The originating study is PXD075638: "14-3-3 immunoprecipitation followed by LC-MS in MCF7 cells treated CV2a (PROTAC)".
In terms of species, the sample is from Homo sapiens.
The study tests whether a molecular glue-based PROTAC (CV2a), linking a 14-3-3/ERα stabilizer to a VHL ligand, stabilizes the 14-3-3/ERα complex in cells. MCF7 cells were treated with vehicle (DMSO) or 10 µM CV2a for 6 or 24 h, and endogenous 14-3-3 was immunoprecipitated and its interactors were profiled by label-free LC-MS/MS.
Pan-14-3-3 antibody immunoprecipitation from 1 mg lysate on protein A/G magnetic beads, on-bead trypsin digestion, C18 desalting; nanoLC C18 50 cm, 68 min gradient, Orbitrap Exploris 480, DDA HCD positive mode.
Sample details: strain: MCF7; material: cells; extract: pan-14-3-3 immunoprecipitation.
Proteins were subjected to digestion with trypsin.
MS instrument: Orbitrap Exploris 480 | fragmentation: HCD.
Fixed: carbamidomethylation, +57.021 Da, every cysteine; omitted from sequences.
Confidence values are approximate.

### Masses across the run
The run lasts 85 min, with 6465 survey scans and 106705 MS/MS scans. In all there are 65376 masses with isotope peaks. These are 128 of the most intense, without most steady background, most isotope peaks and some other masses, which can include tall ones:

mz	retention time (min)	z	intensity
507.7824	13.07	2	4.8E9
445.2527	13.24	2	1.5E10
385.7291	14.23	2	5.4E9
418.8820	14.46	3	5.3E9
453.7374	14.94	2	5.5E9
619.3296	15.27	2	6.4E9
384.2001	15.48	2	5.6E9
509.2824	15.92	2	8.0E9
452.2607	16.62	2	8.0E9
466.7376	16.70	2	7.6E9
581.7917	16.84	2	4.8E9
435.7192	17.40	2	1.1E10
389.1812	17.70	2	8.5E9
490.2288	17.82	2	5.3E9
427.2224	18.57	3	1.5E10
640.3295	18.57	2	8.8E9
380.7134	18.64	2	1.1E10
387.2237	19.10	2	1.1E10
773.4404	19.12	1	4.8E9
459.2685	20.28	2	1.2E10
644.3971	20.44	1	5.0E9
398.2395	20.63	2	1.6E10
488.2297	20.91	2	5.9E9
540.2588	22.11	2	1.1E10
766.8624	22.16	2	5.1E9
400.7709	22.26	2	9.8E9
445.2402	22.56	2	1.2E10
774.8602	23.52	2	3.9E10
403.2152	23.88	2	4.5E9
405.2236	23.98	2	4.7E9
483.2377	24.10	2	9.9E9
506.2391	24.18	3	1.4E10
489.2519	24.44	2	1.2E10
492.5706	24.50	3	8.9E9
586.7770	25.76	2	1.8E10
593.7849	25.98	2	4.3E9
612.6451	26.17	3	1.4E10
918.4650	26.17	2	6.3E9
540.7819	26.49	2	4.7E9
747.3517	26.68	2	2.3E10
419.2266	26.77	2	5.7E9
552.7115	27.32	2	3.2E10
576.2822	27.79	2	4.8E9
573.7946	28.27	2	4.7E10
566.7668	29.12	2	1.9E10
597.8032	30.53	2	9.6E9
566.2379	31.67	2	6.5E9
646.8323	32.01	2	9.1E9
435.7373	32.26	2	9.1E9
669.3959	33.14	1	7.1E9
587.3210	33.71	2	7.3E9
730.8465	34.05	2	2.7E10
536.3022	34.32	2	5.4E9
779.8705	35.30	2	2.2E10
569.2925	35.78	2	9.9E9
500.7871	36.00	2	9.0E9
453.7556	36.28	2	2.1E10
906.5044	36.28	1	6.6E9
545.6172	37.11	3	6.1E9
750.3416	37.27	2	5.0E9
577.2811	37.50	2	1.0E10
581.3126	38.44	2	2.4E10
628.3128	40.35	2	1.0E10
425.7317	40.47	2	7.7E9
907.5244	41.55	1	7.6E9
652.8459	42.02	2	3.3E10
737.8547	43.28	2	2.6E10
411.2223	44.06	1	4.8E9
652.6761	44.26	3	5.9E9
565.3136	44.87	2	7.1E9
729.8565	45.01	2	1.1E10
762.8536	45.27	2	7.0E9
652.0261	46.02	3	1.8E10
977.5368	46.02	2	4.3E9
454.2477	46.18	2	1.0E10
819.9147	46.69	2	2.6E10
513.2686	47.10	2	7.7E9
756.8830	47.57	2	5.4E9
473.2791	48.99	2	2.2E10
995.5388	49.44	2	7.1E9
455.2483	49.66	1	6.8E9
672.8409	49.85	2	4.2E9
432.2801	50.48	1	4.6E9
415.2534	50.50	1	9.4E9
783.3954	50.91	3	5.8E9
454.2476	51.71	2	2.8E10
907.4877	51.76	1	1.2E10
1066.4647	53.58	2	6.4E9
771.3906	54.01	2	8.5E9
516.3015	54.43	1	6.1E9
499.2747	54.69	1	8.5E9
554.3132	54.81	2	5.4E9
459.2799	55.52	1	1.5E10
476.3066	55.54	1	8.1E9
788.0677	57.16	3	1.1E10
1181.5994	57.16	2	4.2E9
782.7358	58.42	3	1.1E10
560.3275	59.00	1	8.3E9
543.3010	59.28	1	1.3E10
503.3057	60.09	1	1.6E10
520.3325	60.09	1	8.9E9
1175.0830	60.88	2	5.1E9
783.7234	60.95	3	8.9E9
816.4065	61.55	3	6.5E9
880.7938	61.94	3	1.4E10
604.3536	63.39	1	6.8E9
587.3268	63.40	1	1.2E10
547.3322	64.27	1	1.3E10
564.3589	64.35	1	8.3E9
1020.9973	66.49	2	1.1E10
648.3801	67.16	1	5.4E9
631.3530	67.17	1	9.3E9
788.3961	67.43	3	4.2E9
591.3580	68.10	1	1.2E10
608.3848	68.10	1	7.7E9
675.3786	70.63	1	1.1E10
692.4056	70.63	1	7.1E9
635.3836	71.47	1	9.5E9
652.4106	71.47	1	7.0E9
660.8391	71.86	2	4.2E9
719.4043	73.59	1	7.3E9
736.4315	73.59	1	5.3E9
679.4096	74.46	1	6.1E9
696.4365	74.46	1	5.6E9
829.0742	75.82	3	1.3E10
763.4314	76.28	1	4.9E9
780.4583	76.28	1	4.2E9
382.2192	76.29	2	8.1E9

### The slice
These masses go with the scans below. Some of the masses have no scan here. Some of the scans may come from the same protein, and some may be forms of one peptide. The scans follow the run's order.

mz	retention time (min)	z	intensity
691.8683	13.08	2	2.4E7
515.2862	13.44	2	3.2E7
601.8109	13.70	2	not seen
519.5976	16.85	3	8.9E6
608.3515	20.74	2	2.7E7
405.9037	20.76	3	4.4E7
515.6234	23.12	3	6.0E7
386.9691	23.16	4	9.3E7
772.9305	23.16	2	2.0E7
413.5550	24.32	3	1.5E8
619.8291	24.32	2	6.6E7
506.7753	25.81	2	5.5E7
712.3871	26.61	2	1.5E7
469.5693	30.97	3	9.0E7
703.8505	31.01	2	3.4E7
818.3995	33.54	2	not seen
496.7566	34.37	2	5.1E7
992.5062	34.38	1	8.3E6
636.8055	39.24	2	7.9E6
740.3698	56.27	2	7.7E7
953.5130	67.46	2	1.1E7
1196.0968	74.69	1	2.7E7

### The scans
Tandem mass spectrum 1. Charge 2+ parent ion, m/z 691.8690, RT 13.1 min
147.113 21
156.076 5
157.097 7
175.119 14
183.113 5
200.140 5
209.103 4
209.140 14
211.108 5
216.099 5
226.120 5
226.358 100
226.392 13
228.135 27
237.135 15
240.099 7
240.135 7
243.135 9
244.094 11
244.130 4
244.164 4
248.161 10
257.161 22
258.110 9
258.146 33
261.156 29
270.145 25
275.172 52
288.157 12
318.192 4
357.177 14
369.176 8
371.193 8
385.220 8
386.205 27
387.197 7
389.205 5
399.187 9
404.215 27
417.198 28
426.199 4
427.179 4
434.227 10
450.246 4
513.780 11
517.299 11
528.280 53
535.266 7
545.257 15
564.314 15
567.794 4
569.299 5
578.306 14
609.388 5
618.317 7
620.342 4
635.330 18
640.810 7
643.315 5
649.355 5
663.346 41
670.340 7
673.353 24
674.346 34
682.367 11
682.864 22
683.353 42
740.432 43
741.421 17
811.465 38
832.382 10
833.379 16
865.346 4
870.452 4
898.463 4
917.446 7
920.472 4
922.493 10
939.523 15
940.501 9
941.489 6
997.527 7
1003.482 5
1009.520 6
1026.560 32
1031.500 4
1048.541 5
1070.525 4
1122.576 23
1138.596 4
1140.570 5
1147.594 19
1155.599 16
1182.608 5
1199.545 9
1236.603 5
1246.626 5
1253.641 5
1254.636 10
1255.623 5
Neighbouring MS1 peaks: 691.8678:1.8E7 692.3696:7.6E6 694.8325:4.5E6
Putative peptide: none found

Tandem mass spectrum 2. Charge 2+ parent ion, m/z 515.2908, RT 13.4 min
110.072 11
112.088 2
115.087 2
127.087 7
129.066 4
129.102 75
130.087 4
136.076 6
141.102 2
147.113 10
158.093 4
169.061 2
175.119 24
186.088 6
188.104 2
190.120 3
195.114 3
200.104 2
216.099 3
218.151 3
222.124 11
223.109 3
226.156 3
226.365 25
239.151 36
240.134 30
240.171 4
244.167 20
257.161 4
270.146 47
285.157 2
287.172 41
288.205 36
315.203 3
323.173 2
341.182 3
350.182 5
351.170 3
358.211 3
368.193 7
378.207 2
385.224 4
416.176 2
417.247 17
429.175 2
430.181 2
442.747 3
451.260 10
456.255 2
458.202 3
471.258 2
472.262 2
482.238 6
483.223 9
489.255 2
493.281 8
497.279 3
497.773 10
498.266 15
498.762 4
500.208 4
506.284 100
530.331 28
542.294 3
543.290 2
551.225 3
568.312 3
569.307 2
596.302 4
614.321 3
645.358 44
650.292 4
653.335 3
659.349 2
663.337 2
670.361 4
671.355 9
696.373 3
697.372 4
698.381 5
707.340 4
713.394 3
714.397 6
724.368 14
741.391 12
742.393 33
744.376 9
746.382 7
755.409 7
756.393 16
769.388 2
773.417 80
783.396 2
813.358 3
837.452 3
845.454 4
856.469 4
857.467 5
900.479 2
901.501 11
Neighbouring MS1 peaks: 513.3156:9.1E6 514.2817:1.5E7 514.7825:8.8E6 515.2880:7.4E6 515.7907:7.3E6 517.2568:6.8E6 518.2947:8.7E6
Putative peptide: QKQDLEIR (very strong)
From: Unconventional myosin-Vc (MYO5C, Q9NQX4)
Assignments: 112.088 -> imm. R-NH3; 158.093 -> y(1)-NH3; 175.119 -> y(1); 239.151 -> b(2)-H2O; 240.134 -> b(2)-NH3; 257.161 -> b(2); 288.205 -> y(2); 368.193 -> b(3)-NH3; 378.207 -> y(6)-H2O^2; 385.224 -> b(3); 417.247 -> y(3); 442.747 -> y(7)-NH3^2; 451.260 -> y(7)^2; 482.238 -> b(4)-H2O; 483.223 -> b(4)-NH3; 506.284 -> precursor-H2O^2; 530.331 -> y(4); 596.302 -> b(5)-NH3; 645.358 -> y(5); 724.368 -> b(6)-H2O; 755.409 -> y(6)-H2O; 756.393 -> y(6)-NH3; 773.417 -> y(6); 837.452 -> b(7)-H2O

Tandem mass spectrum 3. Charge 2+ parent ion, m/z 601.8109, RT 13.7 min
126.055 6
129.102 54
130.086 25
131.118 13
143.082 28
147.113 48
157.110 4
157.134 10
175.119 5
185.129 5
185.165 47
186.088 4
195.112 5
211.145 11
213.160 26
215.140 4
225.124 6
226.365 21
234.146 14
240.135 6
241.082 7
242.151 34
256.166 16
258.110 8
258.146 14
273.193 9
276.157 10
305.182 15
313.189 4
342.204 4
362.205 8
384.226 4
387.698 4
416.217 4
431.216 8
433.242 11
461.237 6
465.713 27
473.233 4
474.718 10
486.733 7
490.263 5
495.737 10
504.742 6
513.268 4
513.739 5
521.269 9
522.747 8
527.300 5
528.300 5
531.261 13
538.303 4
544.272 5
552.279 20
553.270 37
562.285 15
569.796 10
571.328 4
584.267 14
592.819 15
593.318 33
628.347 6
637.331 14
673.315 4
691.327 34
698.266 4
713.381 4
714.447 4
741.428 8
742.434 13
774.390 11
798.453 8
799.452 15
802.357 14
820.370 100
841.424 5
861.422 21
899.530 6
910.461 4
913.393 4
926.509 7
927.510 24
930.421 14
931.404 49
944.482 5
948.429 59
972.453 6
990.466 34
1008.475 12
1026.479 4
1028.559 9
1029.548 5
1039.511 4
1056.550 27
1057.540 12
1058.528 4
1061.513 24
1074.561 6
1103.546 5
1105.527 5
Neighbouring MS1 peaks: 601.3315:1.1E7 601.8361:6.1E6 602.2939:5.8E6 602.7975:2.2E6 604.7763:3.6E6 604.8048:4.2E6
Putative peptide: VLESHFQSQK (very strong)
From: Unconventional myosin-Vc (MYO5C, Q9NQX4)
Assignments: 129.102 -> y(1)-H2O; 130.086 -> y(1)-NH3; 147.113 -> y(1); 185.165 -> a(2); 213.160 -> b(2); 258.146 -> y(2)-NH3; 342.204 -> b(3); 362.205 -> y(3); 387.698 -> y(6)^2; 431.216 -> y(7)^2; 473.233 -> y(4)-NH3; 486.733 -> y(8)-H2O^2; 490.263 -> y(4); 495.737 -> y(8)^2; 552.279 -> y(9)^2; 637.331 -> y(5); 774.390 -> y(6); 841.424 -> b(7); 861.422 -> y(7); 972.453 -> y(8)-H2O; 990.466 -> y(8); 1103.546 -> y(9)
Probable co-eluting peptide: RQLETLGQEK [z=2] - 276.157 -> y(2); 461.237 -> y(4); 741.428 -> b(6); 798.453 -> b(7); 926.509 -> b(8)

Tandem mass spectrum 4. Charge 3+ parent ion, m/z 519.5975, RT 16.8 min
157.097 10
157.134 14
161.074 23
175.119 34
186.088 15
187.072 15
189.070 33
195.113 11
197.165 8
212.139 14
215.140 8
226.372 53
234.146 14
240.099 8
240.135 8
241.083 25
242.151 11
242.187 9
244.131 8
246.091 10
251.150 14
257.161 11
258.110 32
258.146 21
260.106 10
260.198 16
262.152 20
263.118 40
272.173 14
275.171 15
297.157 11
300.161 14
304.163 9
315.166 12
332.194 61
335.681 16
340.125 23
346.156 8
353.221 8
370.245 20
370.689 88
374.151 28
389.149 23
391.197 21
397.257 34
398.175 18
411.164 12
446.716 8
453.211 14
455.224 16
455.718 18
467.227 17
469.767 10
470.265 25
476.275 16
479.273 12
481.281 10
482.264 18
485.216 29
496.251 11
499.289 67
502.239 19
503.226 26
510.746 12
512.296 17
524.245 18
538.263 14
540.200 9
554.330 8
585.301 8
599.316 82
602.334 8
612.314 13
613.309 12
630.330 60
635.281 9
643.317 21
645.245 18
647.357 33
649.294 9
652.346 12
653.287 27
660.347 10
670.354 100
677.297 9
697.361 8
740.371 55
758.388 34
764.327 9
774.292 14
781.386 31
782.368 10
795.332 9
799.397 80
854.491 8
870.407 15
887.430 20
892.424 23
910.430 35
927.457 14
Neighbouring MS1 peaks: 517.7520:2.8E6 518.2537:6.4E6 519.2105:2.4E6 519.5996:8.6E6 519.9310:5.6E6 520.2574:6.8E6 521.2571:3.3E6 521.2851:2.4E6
Putative peptide: KIQEMQEASDHLK (very strong)
From: Unconventional myosin-Vc (MYO5C, Q9NQX4)
Assignments: 240.099 -> internal QE-H2O; 242.151 -> internal IQ; 242.187 -> b(2); 251.150 -> internal HL; 258.110 -> internal QE; 260.106 -> internal MQ; 260.198 -> y(2); 300.161 -> y(5)^2; 335.681 -> y(6)^2; 340.125 -> internal SDH; 353.221 -> b(3)-NH3; 370.245 -> b(3); 370.689 -> b(6)-H2O^2; 389.149 -> internal QEM; 391.197 -> y(7)-H2O^2; 397.257 -> y(3); 411.164 -> internal ASDH; 453.211 -> internal SDHL; 455.224 -> y(8)-H2O^2; 455.718 -> y(8)-NH3^2; 481.281 -> b(4)-H2O; 482.264 -> b(4)-NH3; 499.289 -> b(4); 599.316 -> y(5); 602.334 -> a(5); 612.314 -> b(5)-H2O; 613.309 -> b(5)-NH3; 630.330 -> b(5); 649.294 -> b(11)^2; 652.346 -> y(6)-H2O; 670.354 -> y(6); 740.371 -> b(6)-H2O; 758.388 -> b(6); 781.386 -> y(7)-H2O; 782.368 -> y(7)-NH3; 799.397 -> y(7); 870.407 -> b(7)-NH3; 887.430 -> b(7); 910.430 -> y(8)-NH3; 927.457 -> y(8)

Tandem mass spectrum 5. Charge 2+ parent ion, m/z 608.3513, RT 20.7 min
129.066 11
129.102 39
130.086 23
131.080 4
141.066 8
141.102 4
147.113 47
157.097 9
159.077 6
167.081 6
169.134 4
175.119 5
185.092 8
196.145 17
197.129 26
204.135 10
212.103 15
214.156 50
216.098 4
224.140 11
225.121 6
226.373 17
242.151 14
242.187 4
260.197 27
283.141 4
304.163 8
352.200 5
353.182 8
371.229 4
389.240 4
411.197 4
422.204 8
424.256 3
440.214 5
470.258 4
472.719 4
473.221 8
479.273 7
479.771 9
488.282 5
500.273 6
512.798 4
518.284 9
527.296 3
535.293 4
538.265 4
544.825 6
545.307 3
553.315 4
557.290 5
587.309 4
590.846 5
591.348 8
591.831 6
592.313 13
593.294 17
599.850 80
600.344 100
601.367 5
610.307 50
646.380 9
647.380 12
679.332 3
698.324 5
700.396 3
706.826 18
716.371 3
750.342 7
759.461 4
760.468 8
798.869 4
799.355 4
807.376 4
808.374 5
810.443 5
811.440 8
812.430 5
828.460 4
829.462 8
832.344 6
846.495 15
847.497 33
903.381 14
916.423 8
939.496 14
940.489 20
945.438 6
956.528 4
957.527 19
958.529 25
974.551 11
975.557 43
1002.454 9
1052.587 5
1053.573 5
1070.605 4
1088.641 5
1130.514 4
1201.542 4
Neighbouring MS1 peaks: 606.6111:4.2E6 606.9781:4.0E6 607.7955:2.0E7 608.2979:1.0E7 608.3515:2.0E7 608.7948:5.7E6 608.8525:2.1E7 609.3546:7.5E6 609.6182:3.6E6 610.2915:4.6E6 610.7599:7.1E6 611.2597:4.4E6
Putative peptide: QIQSLKEEIK (very strong)
From: Unconventional myosin-Vc (MYO5C, Q9NQX4)
Assignments: 129.102 -> y(1)-H2O; 130.086 -> y(1)-NH3; 147.113 -> y(1); 214.156 -> a(2); 224.140 -> b(2)-H2O; 225.121 -> b(2)-NH3; 242.151 -> b(2); 242.187 -> y(2)-H2O; 260.197 -> y(2); 352.200 -> b(3)-H2O; 353.182 -> b(3)-NH3; 371.229 -> y(3)-H2O; 389.240 -> y(3); 440.214 -> b(4)-NH3; 500.273 -> y(4)-H2O; 518.284 -> y(4); 535.293 -> b(9)^2; 646.380 -> y(5); 759.461 -> y(6); 810.443 -> b(7)-NH3; 829.462 -> y(7)-NH3; 846.495 -> y(7); 957.527 -> y(8)-NH3; 974.551 -> y(8); 1070.605 -> y(9)-NH3
Probable co-eluting peptide: ASAPSPNAQVACDHCLK [z=3] - 159.077 -> b(2); 557.290 -> y(4); 832.344 -> y(6); 903.381 -> y(7); 1002.454 -> y(8); 1130.514 -> y(9); 1201.542 -> y(10)

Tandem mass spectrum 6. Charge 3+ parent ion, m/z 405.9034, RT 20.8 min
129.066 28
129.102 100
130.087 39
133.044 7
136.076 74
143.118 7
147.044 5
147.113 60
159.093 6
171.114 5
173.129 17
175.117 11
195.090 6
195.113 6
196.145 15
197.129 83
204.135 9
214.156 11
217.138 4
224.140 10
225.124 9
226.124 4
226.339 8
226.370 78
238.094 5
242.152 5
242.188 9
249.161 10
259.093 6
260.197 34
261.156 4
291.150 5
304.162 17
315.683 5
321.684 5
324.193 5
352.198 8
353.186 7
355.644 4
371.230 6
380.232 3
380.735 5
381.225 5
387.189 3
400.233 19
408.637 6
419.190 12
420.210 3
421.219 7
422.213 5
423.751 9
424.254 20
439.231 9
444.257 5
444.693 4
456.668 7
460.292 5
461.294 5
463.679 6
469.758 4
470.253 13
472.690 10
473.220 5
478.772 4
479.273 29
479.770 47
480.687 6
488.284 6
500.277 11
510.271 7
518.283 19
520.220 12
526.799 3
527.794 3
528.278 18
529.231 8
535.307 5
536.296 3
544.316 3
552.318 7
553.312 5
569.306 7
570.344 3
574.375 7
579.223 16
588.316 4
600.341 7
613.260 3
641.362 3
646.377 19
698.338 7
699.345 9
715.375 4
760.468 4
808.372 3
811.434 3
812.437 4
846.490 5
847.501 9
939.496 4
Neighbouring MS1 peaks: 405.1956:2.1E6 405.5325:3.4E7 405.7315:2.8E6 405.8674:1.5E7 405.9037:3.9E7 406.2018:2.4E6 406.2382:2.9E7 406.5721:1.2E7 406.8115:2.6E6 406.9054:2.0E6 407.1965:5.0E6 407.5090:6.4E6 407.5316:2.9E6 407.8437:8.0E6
The same neutral mass as scan 5, at another charge and at about the same time. Recurring here: that scan's b(2), y(1), y(2), y(4), y(5) and y(7).
Putative peptide: QIQSLKEEIK (very strong)
From: Unconventional myosin-Vc (MYO5C, Q9NQX4)
Assignments: 129.102 -> y(1)-H2O; 130.087 -> y(1)-NH3; 147.113 -> y(1); 214.156 -> a(2); 224.140 -> b(2)-H2O; 225.124 -> b(2)-NH3; 242.152 -> b(2); 242.188 -> y(2)-H2O; 260.197 -> y(2); 352.198 -> b(3)-H2O; 353.186 -> b(3)-NH3; 371.230 -> y(3)-H2O; 380.232 -> y(6)^2; 387.189 -> internal KEE; 400.233 -> precursor-NH3^3; 423.751 -> y(7)^2; 439.231 -> b(4)-H2O; 469.758 -> b(8)-H2O^2; 478.772 -> y(8)-H2O^2; 479.273 -> y(8)-NH3^2; 500.277 -> y(4)-H2O; 518.283 -> y(4); 535.307 -> b(9)^2; 544.316 -> y(9)^2; 552.318 -> b(5)-H2O; 646.377 -> y(5); 846.490 -> y(7); 939.496 -> b(8)-NH3

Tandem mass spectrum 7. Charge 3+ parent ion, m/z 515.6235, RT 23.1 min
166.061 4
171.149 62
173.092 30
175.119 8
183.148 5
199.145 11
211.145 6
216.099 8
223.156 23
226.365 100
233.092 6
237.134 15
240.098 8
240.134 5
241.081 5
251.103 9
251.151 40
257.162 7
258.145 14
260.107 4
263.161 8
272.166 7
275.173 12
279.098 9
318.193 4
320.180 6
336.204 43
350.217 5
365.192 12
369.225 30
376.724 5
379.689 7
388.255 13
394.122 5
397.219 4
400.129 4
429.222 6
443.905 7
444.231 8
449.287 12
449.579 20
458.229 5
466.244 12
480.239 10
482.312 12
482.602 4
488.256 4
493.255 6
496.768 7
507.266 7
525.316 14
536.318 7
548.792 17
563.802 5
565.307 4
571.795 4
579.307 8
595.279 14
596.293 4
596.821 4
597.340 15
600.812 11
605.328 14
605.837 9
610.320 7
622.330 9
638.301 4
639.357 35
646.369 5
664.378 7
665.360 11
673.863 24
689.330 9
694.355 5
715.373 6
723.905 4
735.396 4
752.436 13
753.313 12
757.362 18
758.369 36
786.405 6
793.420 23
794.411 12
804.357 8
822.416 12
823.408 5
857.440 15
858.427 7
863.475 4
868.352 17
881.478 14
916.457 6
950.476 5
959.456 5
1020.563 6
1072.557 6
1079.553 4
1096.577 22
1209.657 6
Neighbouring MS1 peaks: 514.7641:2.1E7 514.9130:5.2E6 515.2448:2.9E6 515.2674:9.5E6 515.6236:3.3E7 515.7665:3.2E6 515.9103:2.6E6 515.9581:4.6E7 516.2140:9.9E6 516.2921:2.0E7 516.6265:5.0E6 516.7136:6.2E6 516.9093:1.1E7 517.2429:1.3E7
Putative peptide: VVHLSQEINHLQK (very strong)
From: Unconventional myosin-Vc (MYO5C, Q9NQX4)
Assignments: 171.149 -> a(2); 199.145 -> b(2); 257.162 -> y(2)-H2O; 258.145 -> y(2)-NH3; 263.161 -> y(4)^2; 275.173 -> y(2); 318.193 -> b(3)-H2O; 320.180 -> y(5)^2; 336.204 -> b(3); 350.217 -> internal VHL; 365.192 -> internal INH; 376.724 -> y(6)^2; 388.255 -> y(3); 397.219 -> b(7)^2; 449.287 -> b(4); 449.579 -> y(11)^3; 458.229 -> internal LSQE; 466.244 -> internal HLSQ; 482.602 -> y(12)^3; 493.255 -> internal NHLQ; 496.768 -> y(8)-NH3^2; 525.316 -> y(4); 536.318 -> b(5); 548.792 -> y(9)^2; 579.307 -> b(10)^2; 596.821 -> y(10)-NH3^2; 605.328 -> y(10)^2; 622.330 -> y(5)-NH3; 639.357 -> y(5); 646.369 -> b(6)-H2O; 664.378 -> b(6); 673.863 -> y(11)^2; 752.436 -> y(6); 793.420 -> b(7); 863.475 -> y(7)-H2O; 881.478 -> y(7); 1079.553 -> y(9)-NH3; 1096.577 -> y(9); 1209.657 -> y(10)
Probable co-eluting peptide: TAVCDIPPR [z=2] - 173.092 -> b(2); 175.119 -> y(1); 369.225 -> y(3); 482.312 -> y(4); 597.340 -> y(5); 757.362 -> y(6)

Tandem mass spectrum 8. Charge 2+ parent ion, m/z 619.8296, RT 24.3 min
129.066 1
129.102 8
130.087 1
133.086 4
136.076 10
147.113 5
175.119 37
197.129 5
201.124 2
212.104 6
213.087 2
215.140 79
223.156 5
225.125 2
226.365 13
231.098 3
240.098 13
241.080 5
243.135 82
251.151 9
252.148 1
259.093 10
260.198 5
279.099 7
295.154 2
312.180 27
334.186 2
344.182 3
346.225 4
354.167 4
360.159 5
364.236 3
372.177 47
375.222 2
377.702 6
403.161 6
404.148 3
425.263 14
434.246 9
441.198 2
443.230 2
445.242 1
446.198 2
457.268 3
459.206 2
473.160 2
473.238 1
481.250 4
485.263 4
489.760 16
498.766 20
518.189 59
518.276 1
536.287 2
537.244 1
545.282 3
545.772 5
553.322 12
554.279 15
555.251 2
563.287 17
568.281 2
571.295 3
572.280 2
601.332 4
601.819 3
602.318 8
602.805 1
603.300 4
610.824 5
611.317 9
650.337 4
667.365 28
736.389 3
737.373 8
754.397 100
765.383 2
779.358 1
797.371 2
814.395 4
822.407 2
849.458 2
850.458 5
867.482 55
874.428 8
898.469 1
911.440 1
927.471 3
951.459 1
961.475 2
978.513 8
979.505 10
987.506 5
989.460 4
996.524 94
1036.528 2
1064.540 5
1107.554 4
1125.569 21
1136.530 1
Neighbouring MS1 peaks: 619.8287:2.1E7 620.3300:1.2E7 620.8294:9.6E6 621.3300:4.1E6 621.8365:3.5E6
Putative peptide: LEELSNQLHR (very strong)
From: Unconventional myosin-Vc (MYO5C, Q9NQX4)
Assignments: 175.119 -> y(1); 201.124 -> internal LS; 215.140 -> a(2); 223.156 -> internal LH-CO; 225.125 -> b(2)-H2O; 231.098 -> internal EE-CO; 243.135 -> b(2); 251.151 -> internal LH; 259.093 -> internal EE; 295.154 -> y(2)-NH3; 312.180 -> y(2); 334.186 -> y(5)^2; 344.182 -> a(3); 354.167 -> b(3)-H2O; 372.177 -> b(3); 377.702 -> y(6)^2; 425.263 -> y(3); 434.246 -> y(7)^2; 457.268 -> a(4); 485.263 -> b(4); 489.760 -> y(8)-H2O^2; 498.766 -> y(8)^2; 553.322 -> y(4); 554.279 -> b(5)-H2O; 563.287 -> y(9)^2; 610.824 -> precursor-H2O^2; 611.317 -> precursor-NH3^2; 650.337 -> y(5)-NH3; 667.365 -> y(5); 736.389 -> y(6)-H2O; 737.373 -> y(6)-NH3; 754.397 -> y(6); 797.371 -> b(7)-NH3; 814.395 -> b(7); 850.458 -> y(7)-NH3; 867.482 -> y(7); 978.513 -> y(8)-H2O; 979.505 -> y(8)-NH3; 996.524 -> y(8); 1064.540 -> b(9); 1107.554 -> y(9)-H2O; 1125.569 -> y(9)

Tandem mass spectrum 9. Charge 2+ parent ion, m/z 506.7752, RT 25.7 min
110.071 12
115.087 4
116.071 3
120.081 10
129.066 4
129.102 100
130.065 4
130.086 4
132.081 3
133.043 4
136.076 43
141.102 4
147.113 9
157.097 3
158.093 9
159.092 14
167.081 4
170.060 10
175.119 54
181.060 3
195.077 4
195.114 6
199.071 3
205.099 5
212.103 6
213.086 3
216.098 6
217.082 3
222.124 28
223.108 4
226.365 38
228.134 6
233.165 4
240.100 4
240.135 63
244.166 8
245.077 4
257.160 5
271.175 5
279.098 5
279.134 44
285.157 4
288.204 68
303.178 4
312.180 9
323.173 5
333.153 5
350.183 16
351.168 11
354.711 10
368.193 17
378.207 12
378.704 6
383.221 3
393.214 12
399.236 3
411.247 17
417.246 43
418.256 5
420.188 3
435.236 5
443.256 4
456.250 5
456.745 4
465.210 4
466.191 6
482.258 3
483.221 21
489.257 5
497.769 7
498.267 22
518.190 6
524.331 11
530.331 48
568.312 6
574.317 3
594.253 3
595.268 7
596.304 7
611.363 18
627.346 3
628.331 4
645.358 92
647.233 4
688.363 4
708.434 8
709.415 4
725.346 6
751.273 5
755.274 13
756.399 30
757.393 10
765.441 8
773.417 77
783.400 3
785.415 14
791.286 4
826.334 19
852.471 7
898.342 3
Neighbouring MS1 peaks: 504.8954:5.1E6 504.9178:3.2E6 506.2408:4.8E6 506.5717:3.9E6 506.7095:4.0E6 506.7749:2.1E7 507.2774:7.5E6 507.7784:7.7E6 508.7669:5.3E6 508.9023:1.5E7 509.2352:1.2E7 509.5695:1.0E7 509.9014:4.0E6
Against scan 2, the neutral mass is about 17.03 Da lighter. The peaks in common include that scan's y(1), y(2), y(3), y(4), y(5) and y(6). Moved by the same mass: scan 2's b(2) to 240.135, b(3) to 368.193.
Putative peptide: (pyro)-QKQDLEIR (very strong)
From: Unconventional myosin-Vc (MYO5C, Q9NQX4)
Assignments: 158.093 -> y(1)-NH3; 175.119 -> y(1); 222.124 -> b(2)-H2O; 223.108 -> b(2)-NH3; 240.135 -> b(2); 257.160 -> internal KQ; 271.175 -> y(2)-NH3; 288.204 -> y(2); 350.183 -> b(3)-H2O; 351.168 -> b(3)-NH3; 368.193 -> b(3); 378.207 -> y(6)-H2O^2; 399.236 -> y(3)-H2O; 417.246 -> y(3); 465.210 -> b(4)-H2O; 466.191 -> b(4)-NH3; 483.221 -> b(4); 497.769 -> precursor-H2O^2; 498.267 -> precursor-NH3^2; 530.331 -> y(4); 568.312 -> a(5); 596.304 -> b(5); 627.346 -> y(5)-H2O; 628.331 -> y(5)-NH3; 645.358 -> y(5); 725.346 -> b(6); 773.417 -> y(6)
Probable co-eluting peptide: QEYDESGPSIVHR [z=3] - 312.180 -> y(2); 411.247 -> y(3); 524.331 -> y(4); 611.363 -> y(5); 765.441 -> y(7); 852.471 -> y(8)

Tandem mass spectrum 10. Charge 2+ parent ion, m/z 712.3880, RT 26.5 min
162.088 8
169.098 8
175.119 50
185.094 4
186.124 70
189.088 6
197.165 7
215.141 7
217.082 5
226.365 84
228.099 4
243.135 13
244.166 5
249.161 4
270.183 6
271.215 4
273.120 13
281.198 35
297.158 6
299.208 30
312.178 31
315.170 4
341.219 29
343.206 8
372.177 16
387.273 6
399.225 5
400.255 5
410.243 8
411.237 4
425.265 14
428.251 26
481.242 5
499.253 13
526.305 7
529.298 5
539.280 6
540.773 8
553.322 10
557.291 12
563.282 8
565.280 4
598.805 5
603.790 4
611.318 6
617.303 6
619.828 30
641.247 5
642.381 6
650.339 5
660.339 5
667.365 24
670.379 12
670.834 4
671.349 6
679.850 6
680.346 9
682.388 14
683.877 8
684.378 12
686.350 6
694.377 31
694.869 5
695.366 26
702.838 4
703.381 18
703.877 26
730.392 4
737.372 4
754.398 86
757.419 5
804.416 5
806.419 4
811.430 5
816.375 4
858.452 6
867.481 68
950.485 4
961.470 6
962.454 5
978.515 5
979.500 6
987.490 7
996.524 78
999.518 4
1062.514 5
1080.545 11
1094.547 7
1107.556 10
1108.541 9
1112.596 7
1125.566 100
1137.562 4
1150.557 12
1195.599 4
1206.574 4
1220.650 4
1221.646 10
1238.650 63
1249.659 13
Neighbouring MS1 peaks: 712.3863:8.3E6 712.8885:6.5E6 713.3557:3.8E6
Compared with scan 8, the neutral mass is about 185.12 Da heavier. Recurring here: that scan's y(3), y(4), y(5), y(6), y(7), y(8), y(9) and y(9)^2. Shifted by that mass: that scan's b(2) to 428.251 (b(4) here), b(3) to 557.291 (b(5) here), b(4) to 670.379 (b(6) here), b(7) to 999.518 (b(9) here), b(9) to 1249.659 (b(11) here).
Putative peptide: GKLEELSNQLHR (very strong)
From: Unconventional myosin-Vc (MYO5C, Q9NQX4)
Assignments: 169.098 -> b(2)-NH3; 175.119 -> y(1); 186.124 -> b(2); 215.141 -> internal LE-CO; 243.135 -> internal LE; 271.215 -> a(3); 281.198 -> b(3)-H2O; 297.158 -> internal LSN-H2O; 299.208 -> b(3); 312.178 -> y(2); 315.170 -> internal LSN; 372.177 -> internal LEE; 400.255 -> a(4); 410.243 -> b(4)-H2O; 425.265 -> y(3); 428.251 -> b(4); 529.298 -> a(5); 539.280 -> b(5)-H2O; 553.322 -> y(4); 557.291 -> b(5); 563.282 -> y(9)^2; 611.318 -> y(10)-NH3^2; 619.828 -> y(10)^2; 642.381 -> a(6); 650.339 -> y(5)-NH3; 667.365 -> y(5); 670.379 -> b(6); 683.877 -> y(11)^2; 684.378 -> y(11)^2 isotope; 703.381 -> precursor-H2O^2; 703.877 -> precursor-NH3^2; 737.372 -> y(6)-NH3; 754.398 -> y(6); 867.481 -> y(7); 978.515 -> y(8)-H2O; 979.500 -> y(8)-NH3; 996.524 -> y(8); 999.518 -> b(9); 1107.556 -> y(9)-H2O; 1108.541 -> y(9)-NH3; 1112.596 -> b(10); 1125.566 -> y(9); 1220.650 -> y(10)-H2O; 1238.650 -> y(10); 1249.659 -> b(11)

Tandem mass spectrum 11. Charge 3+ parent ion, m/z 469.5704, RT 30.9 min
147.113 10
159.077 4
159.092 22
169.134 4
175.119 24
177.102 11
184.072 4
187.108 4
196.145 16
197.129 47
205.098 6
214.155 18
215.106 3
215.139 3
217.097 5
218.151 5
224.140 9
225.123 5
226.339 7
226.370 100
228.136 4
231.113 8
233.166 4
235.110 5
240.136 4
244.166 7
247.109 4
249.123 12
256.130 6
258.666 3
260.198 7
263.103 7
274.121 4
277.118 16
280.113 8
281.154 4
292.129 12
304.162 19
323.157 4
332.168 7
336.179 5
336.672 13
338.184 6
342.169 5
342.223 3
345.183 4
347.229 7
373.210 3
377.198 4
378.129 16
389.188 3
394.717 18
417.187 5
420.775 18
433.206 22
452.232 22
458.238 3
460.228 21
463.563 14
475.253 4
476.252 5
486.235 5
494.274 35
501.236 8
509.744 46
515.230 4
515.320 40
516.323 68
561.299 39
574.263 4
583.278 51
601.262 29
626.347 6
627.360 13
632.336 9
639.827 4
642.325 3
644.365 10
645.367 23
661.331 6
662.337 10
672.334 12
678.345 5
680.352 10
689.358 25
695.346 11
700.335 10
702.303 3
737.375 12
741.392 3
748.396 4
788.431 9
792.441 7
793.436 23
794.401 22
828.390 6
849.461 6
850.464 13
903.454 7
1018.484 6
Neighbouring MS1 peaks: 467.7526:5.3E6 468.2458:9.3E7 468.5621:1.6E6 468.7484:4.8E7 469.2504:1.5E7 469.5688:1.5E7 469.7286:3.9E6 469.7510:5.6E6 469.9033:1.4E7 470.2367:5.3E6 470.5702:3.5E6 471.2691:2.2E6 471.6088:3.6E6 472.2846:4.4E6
Putative peptide: QLFDDVQKEER (very strong)
From: Unconventional myosin-Vc (MYO5C, Q9NQX4)
Assignments: 175.119 -> y(1); 214.155 -> a(2); 224.140 -> b(2)-H2O; 225.123 -> b(2)-NH3; 281.154 -> y(4)^2; 304.162 -> y(2); 336.179 -> y(5)-H2O^2; 336.672 -> y(5)-NH3^2; 345.183 -> y(5)^2; 378.129 -> internal FDD; 389.188 -> y(9)^3; 394.717 -> y(6)^2; 433.206 -> y(3); 452.232 -> y(7)^2; 463.563 -> precursor-H2O^3; 486.235 -> b(4)-H2O; 501.236 -> y(8)-NH3^2; 509.744 -> y(8)^2; 561.299 -> y(4); 583.278 -> y(9)^2; 601.262 -> b(5)-H2O; 639.827 -> y(10)^2; 672.334 -> y(5)-NH3; 689.358 -> y(5); 700.335 -> b(6)-H2O; 788.431 -> y(6); 828.390 -> b(7)-H2O; 903.454 -> y(7); 1018.484 -> y(8)
Probable co-eluting peptide: SGFEPASLK [z=2] - 147.113 -> y(1); 260.198 -> y(2); 292.129 -> b(3); 347.229 -> y(3); 515.320 -> y(5); 644.365 -> y(6)

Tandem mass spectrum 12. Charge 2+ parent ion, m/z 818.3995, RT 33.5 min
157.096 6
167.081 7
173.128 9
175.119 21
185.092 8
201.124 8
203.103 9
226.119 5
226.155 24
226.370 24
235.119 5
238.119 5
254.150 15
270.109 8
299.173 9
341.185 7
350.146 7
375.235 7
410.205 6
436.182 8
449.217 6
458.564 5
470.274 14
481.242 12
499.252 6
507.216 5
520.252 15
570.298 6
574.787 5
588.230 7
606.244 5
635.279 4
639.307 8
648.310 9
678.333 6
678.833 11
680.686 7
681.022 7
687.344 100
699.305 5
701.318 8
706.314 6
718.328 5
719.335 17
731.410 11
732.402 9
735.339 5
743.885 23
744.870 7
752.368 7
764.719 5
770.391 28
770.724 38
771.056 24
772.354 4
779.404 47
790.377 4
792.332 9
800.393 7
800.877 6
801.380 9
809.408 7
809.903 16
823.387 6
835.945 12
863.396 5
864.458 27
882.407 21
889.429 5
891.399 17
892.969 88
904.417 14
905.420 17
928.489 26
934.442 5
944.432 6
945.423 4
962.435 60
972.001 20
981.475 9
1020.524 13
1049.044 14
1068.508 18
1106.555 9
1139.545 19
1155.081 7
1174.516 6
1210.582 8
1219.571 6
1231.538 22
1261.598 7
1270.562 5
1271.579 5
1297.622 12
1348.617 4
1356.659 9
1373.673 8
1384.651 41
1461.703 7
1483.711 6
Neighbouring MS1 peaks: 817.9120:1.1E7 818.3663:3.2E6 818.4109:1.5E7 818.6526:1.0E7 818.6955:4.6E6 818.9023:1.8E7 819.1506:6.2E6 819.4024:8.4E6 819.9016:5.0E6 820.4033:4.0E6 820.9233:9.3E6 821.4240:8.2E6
Putative peptide: none found

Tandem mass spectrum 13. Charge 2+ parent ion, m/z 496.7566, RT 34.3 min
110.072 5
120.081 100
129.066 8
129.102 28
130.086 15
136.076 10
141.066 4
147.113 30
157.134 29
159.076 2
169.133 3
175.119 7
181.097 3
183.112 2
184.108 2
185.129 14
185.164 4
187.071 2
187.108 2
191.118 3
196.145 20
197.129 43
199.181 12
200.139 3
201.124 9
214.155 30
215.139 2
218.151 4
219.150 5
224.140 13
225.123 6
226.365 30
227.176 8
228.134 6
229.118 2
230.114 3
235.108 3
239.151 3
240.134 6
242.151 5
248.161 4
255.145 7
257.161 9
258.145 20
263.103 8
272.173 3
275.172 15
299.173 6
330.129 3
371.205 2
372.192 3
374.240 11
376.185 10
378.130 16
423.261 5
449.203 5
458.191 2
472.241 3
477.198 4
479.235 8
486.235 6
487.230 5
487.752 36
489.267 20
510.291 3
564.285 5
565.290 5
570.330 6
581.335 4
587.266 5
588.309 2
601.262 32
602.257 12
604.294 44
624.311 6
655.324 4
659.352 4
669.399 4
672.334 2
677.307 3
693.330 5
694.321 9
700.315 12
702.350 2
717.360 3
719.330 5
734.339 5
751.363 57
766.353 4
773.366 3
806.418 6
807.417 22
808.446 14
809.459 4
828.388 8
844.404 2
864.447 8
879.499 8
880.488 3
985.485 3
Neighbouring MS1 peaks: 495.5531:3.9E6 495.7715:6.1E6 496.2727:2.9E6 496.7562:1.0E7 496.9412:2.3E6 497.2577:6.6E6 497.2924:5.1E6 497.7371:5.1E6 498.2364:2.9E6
Compared with scan 11, the neutral mass is about 414.19 Da lighter. Shifted by that mass: scan 11's y(4) to 147.113 (y(1) here), y(5) to 275.172 (y(2) here), y(6) to 374.240 (y(3) here), y(7) to 489.267 (y(4) here), y(8) to 604.294 (y(5) here).
Putative peptide: QLFDDVQK (very strong)
From: Unconventional myosin-Vc (MYO5C, Q9NQX4)
Assignments: 120.081 -> imm. F; 129.102 -> y(1)-H2O; 130.086 -> y(1)-NH3; 147.113 -> y(1); 200.139 -> internal VQ-CO; 214.155 -> a(2); 224.140 -> b(2)-H2O; 225.123 -> b(2)-NH3; 228.134 -> internal VQ; 235.108 -> internal FD-CO; 242.151 -> b(2); 257.161 -> y(2)-H2O; 258.145 -> y(2)-NH3; 263.103 -> internal FD; 275.172 -> y(2); 330.129 -> internal DDV; 371.205 -> b(3)-H2O; 372.192 -> b(3)-NH3; 374.240 -> y(3); 376.185 -> y(6)^2; 378.130 -> internal FDD; 458.191 -> internal DDVQ; 472.241 -> y(4)-NH3; 477.198 -> internal FDDV; 486.235 -> b(4)-H2O; 487.752 -> precursor-H2O^2; 489.267 -> y(4); 587.266 -> y(5)-NH3; 601.262 -> b(5)-H2O; 604.294 -> y(5); 734.339 -> y(6)-NH3; 751.363 -> y(6); 828.388 -> b(7)-H2O; 864.447 -> y(7)

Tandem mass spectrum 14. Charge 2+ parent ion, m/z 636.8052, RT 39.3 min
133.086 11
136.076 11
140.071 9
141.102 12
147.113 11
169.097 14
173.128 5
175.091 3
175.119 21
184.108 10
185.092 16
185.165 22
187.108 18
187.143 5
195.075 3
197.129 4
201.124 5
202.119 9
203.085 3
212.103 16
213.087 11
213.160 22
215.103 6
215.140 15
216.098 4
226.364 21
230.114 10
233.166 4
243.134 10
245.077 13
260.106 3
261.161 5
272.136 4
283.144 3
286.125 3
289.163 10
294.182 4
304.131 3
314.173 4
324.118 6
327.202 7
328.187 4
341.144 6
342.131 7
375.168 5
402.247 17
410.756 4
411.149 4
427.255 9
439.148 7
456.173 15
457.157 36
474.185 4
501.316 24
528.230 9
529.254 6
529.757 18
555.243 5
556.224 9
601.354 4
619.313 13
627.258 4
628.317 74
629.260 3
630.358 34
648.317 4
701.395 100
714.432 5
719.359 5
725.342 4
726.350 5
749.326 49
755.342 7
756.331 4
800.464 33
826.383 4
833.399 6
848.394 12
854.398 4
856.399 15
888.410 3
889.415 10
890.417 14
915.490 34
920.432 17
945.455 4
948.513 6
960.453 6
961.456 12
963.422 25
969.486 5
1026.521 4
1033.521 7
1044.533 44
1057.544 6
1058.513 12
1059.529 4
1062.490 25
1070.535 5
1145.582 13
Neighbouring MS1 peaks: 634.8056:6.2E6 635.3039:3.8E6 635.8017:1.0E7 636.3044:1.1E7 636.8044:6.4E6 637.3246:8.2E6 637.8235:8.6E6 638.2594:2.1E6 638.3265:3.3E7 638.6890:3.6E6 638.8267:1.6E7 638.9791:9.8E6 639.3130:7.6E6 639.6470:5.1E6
Putative peptide: MATITMQAYSR (strong)
From: Unconventional myosin-Vc (MYO5C, Q9NQX4)
Assignments: 136.076 -> imm. Y; 175.091 -> a(2); 175.119 -> y(1); 203.085 -> b(2); 286.125 -> b(3)-H2O; 304.131 -> b(3); 755.342 -> y(6); 848.394 -> b(8); 856.399 -> y(7); 969.486 -> y(8); 1070.535 -> y(9)

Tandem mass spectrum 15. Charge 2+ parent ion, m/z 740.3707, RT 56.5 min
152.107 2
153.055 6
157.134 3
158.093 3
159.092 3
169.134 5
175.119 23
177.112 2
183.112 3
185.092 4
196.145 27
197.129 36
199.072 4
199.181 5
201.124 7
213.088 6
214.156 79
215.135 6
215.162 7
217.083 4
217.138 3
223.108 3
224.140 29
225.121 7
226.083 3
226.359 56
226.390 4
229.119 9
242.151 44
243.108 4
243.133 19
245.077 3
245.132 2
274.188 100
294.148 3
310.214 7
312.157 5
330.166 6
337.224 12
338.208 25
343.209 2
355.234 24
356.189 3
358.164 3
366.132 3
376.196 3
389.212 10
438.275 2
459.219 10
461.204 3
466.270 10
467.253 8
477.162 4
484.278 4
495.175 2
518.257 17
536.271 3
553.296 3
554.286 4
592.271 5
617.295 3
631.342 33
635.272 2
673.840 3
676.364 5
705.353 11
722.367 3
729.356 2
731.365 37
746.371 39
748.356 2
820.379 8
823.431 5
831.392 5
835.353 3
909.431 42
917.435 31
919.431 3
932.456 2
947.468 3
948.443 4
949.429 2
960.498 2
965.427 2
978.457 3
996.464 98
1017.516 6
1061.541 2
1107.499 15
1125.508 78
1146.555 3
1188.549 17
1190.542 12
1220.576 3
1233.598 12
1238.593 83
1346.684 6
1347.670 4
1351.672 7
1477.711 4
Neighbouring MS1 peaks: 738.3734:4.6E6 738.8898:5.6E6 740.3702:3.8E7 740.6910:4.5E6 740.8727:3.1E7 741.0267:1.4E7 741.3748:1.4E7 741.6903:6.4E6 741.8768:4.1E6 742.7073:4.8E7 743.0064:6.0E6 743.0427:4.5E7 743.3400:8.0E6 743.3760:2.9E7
Putative peptide: QLLESYDIEDVR (very strong)
From: Unconventional myosin-Vc (MYO5C, Q9NQX4)
Assignments: 158.093 -> y(1)-NH3; 175.119 -> y(1); 199.072 -> internal ES-H2O; 201.124 -> internal DI-CO; 214.156 -> a(2); 217.083 -> internal ES; 224.140 -> b(2)-H2O; 225.121 -> b(2)-NH3; 229.119 -> internal DI; 242.151 -> b(2); 243.133 -> internal LE; 245.077 -> internal ED; 274.188 -> y(2); 312.157 -> internal LES-H2O; 330.166 -> internal LES; 337.224 -> b(3)-H2O; 338.208 -> b(3)-NH3; 355.234 -> b(3); 358.164 -> internal DIE; 366.132 -> internal SYD; 389.212 -> y(3); 466.270 -> b(4)-H2O; 467.253 -> b(4)-NH3; 484.278 -> b(4); 495.175 -> internal ESYD; 518.257 -> y(4); 553.296 -> b(5)-H2O; 554.286 -> b(5)-NH3; 631.342 -> y(5); 731.365 -> precursor-H2O^2; 746.371 -> y(6); 831.392 -> b(7)-H2O; 909.431 -> y(7); 978.457 -> y(8)-H2O; 996.464 -> y(8); 1107.499 -> y(9)-H2O; 1125.508 -> y(9); 1188.549 -> b(10)-H2O; 1220.576 -> y(10)-H2O; 1238.593 -> y(10); 1351.672 -> y(11)

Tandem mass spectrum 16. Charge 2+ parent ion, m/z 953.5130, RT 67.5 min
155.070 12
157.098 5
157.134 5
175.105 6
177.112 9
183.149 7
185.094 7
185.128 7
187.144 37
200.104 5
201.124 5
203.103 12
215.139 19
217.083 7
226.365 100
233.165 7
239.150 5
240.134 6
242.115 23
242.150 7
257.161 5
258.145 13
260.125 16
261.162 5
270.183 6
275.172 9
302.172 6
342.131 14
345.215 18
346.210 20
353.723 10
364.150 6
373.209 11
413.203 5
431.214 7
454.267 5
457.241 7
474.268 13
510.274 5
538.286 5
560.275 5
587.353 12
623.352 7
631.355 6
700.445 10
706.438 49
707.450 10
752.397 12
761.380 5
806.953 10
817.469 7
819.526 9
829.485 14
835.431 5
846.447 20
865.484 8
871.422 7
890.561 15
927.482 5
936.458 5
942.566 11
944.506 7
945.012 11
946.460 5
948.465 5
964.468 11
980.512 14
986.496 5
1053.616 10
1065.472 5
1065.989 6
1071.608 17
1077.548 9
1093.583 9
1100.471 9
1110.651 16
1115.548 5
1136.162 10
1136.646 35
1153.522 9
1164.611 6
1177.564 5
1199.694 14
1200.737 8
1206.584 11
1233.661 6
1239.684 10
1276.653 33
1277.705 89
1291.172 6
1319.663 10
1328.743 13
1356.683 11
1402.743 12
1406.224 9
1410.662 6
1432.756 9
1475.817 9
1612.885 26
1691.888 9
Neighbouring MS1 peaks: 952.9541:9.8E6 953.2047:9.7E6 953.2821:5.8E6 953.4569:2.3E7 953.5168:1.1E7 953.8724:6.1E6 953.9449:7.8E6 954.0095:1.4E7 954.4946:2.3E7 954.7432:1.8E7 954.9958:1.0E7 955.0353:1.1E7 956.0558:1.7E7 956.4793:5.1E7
Putative peptide: TISEFEKEIELLQAQK (very strong)
From: Unconventional myosin-Vc (MYO5C, Q9NQX4)
Assignments: 187.144 -> a(2); 215.139 -> b(2); 257.161 -> y(2)-H2O; 258.145 -> y(2)-NH3; 275.172 -> y(2); 302.172 -> b(3); 346.210 -> y(3); 364.150 -> internal SEF; 413.203 -> b(4)-H2O; 431.214 -> b(4); 457.241 -> y(4)-NH3; 474.268 -> y(4); 560.275 -> b(5)-H2O; 587.353 -> y(5); 829.485 -> y(7); 846.447 -> y(14)^2; 942.566 -> y(8); 944.506 -> precursor-H2O^2; 945.012 -> precursor-H2O^2 isotope; 946.460 -> b(8)-H2O; 964.468 -> b(8); 1071.608 -> y(9); 1077.548 -> b(9); 1199.694 -> y(10); 1206.584 -> b(10); 1319.663 -> b(11); 1328.743 -> y(11); 1432.756 -> b(12); 1475.817 -> y(12); 1691.888 -> y(14)

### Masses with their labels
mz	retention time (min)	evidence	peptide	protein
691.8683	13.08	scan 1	unknown	-
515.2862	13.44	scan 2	QKQDLEIR	MYO5C
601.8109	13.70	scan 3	VLESHFQSQK	MYO5C
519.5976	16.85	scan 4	KIQEMQEASDHLK	MYO5C
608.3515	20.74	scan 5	QIQSLKEEIK	MYO5C
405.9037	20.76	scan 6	QIQSLKEEIK	MYO5C
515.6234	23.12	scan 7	VVHLSQEINHLQK	MYO5C
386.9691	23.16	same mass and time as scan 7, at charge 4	VVHLSQEINHLQK	MYO5C
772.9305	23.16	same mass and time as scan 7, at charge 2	VVHLSQEINHLQK	MYO5C
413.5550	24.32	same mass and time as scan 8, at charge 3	LEELSNQLHR	MYO5C
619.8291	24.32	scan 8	LEELSNQLHR	MYO5C
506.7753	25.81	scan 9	(pyro)-QKQDLEIR	MYO5C
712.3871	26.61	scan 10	GKLEELSNQLHR	MYO5C
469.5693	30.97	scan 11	QLFDDVQKEER	MYO5C
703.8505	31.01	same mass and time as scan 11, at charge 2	QLFDDVQKEER	MYO5C
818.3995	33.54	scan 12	unknown	-
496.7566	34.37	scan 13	QLFDDVQK	MYO5C
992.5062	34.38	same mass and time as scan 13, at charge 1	QLFDDVQK	MYO5C
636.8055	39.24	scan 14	MATITMQAYSR	MYO5C
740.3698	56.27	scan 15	QLLESYDIEDVR	MYO5C
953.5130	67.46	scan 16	TISEFEKEIELLQAQK	MYO5C
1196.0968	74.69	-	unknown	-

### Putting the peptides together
- Scans 2, 3, 4, 5, 6, 7, 8, 9, 10, 11, 13, 14, 15 and 16: 12 peptides of Unconventional myosin-Vc (MYO5C, Q9NQX4). These scans cover residues 832-842, 996-1006, 1025-1034, 1070-1085, 1109-1120, 1150-1159, 1173-1185, 1224-1231, 1241-1252 and 1281-1293 of its 1742 residues.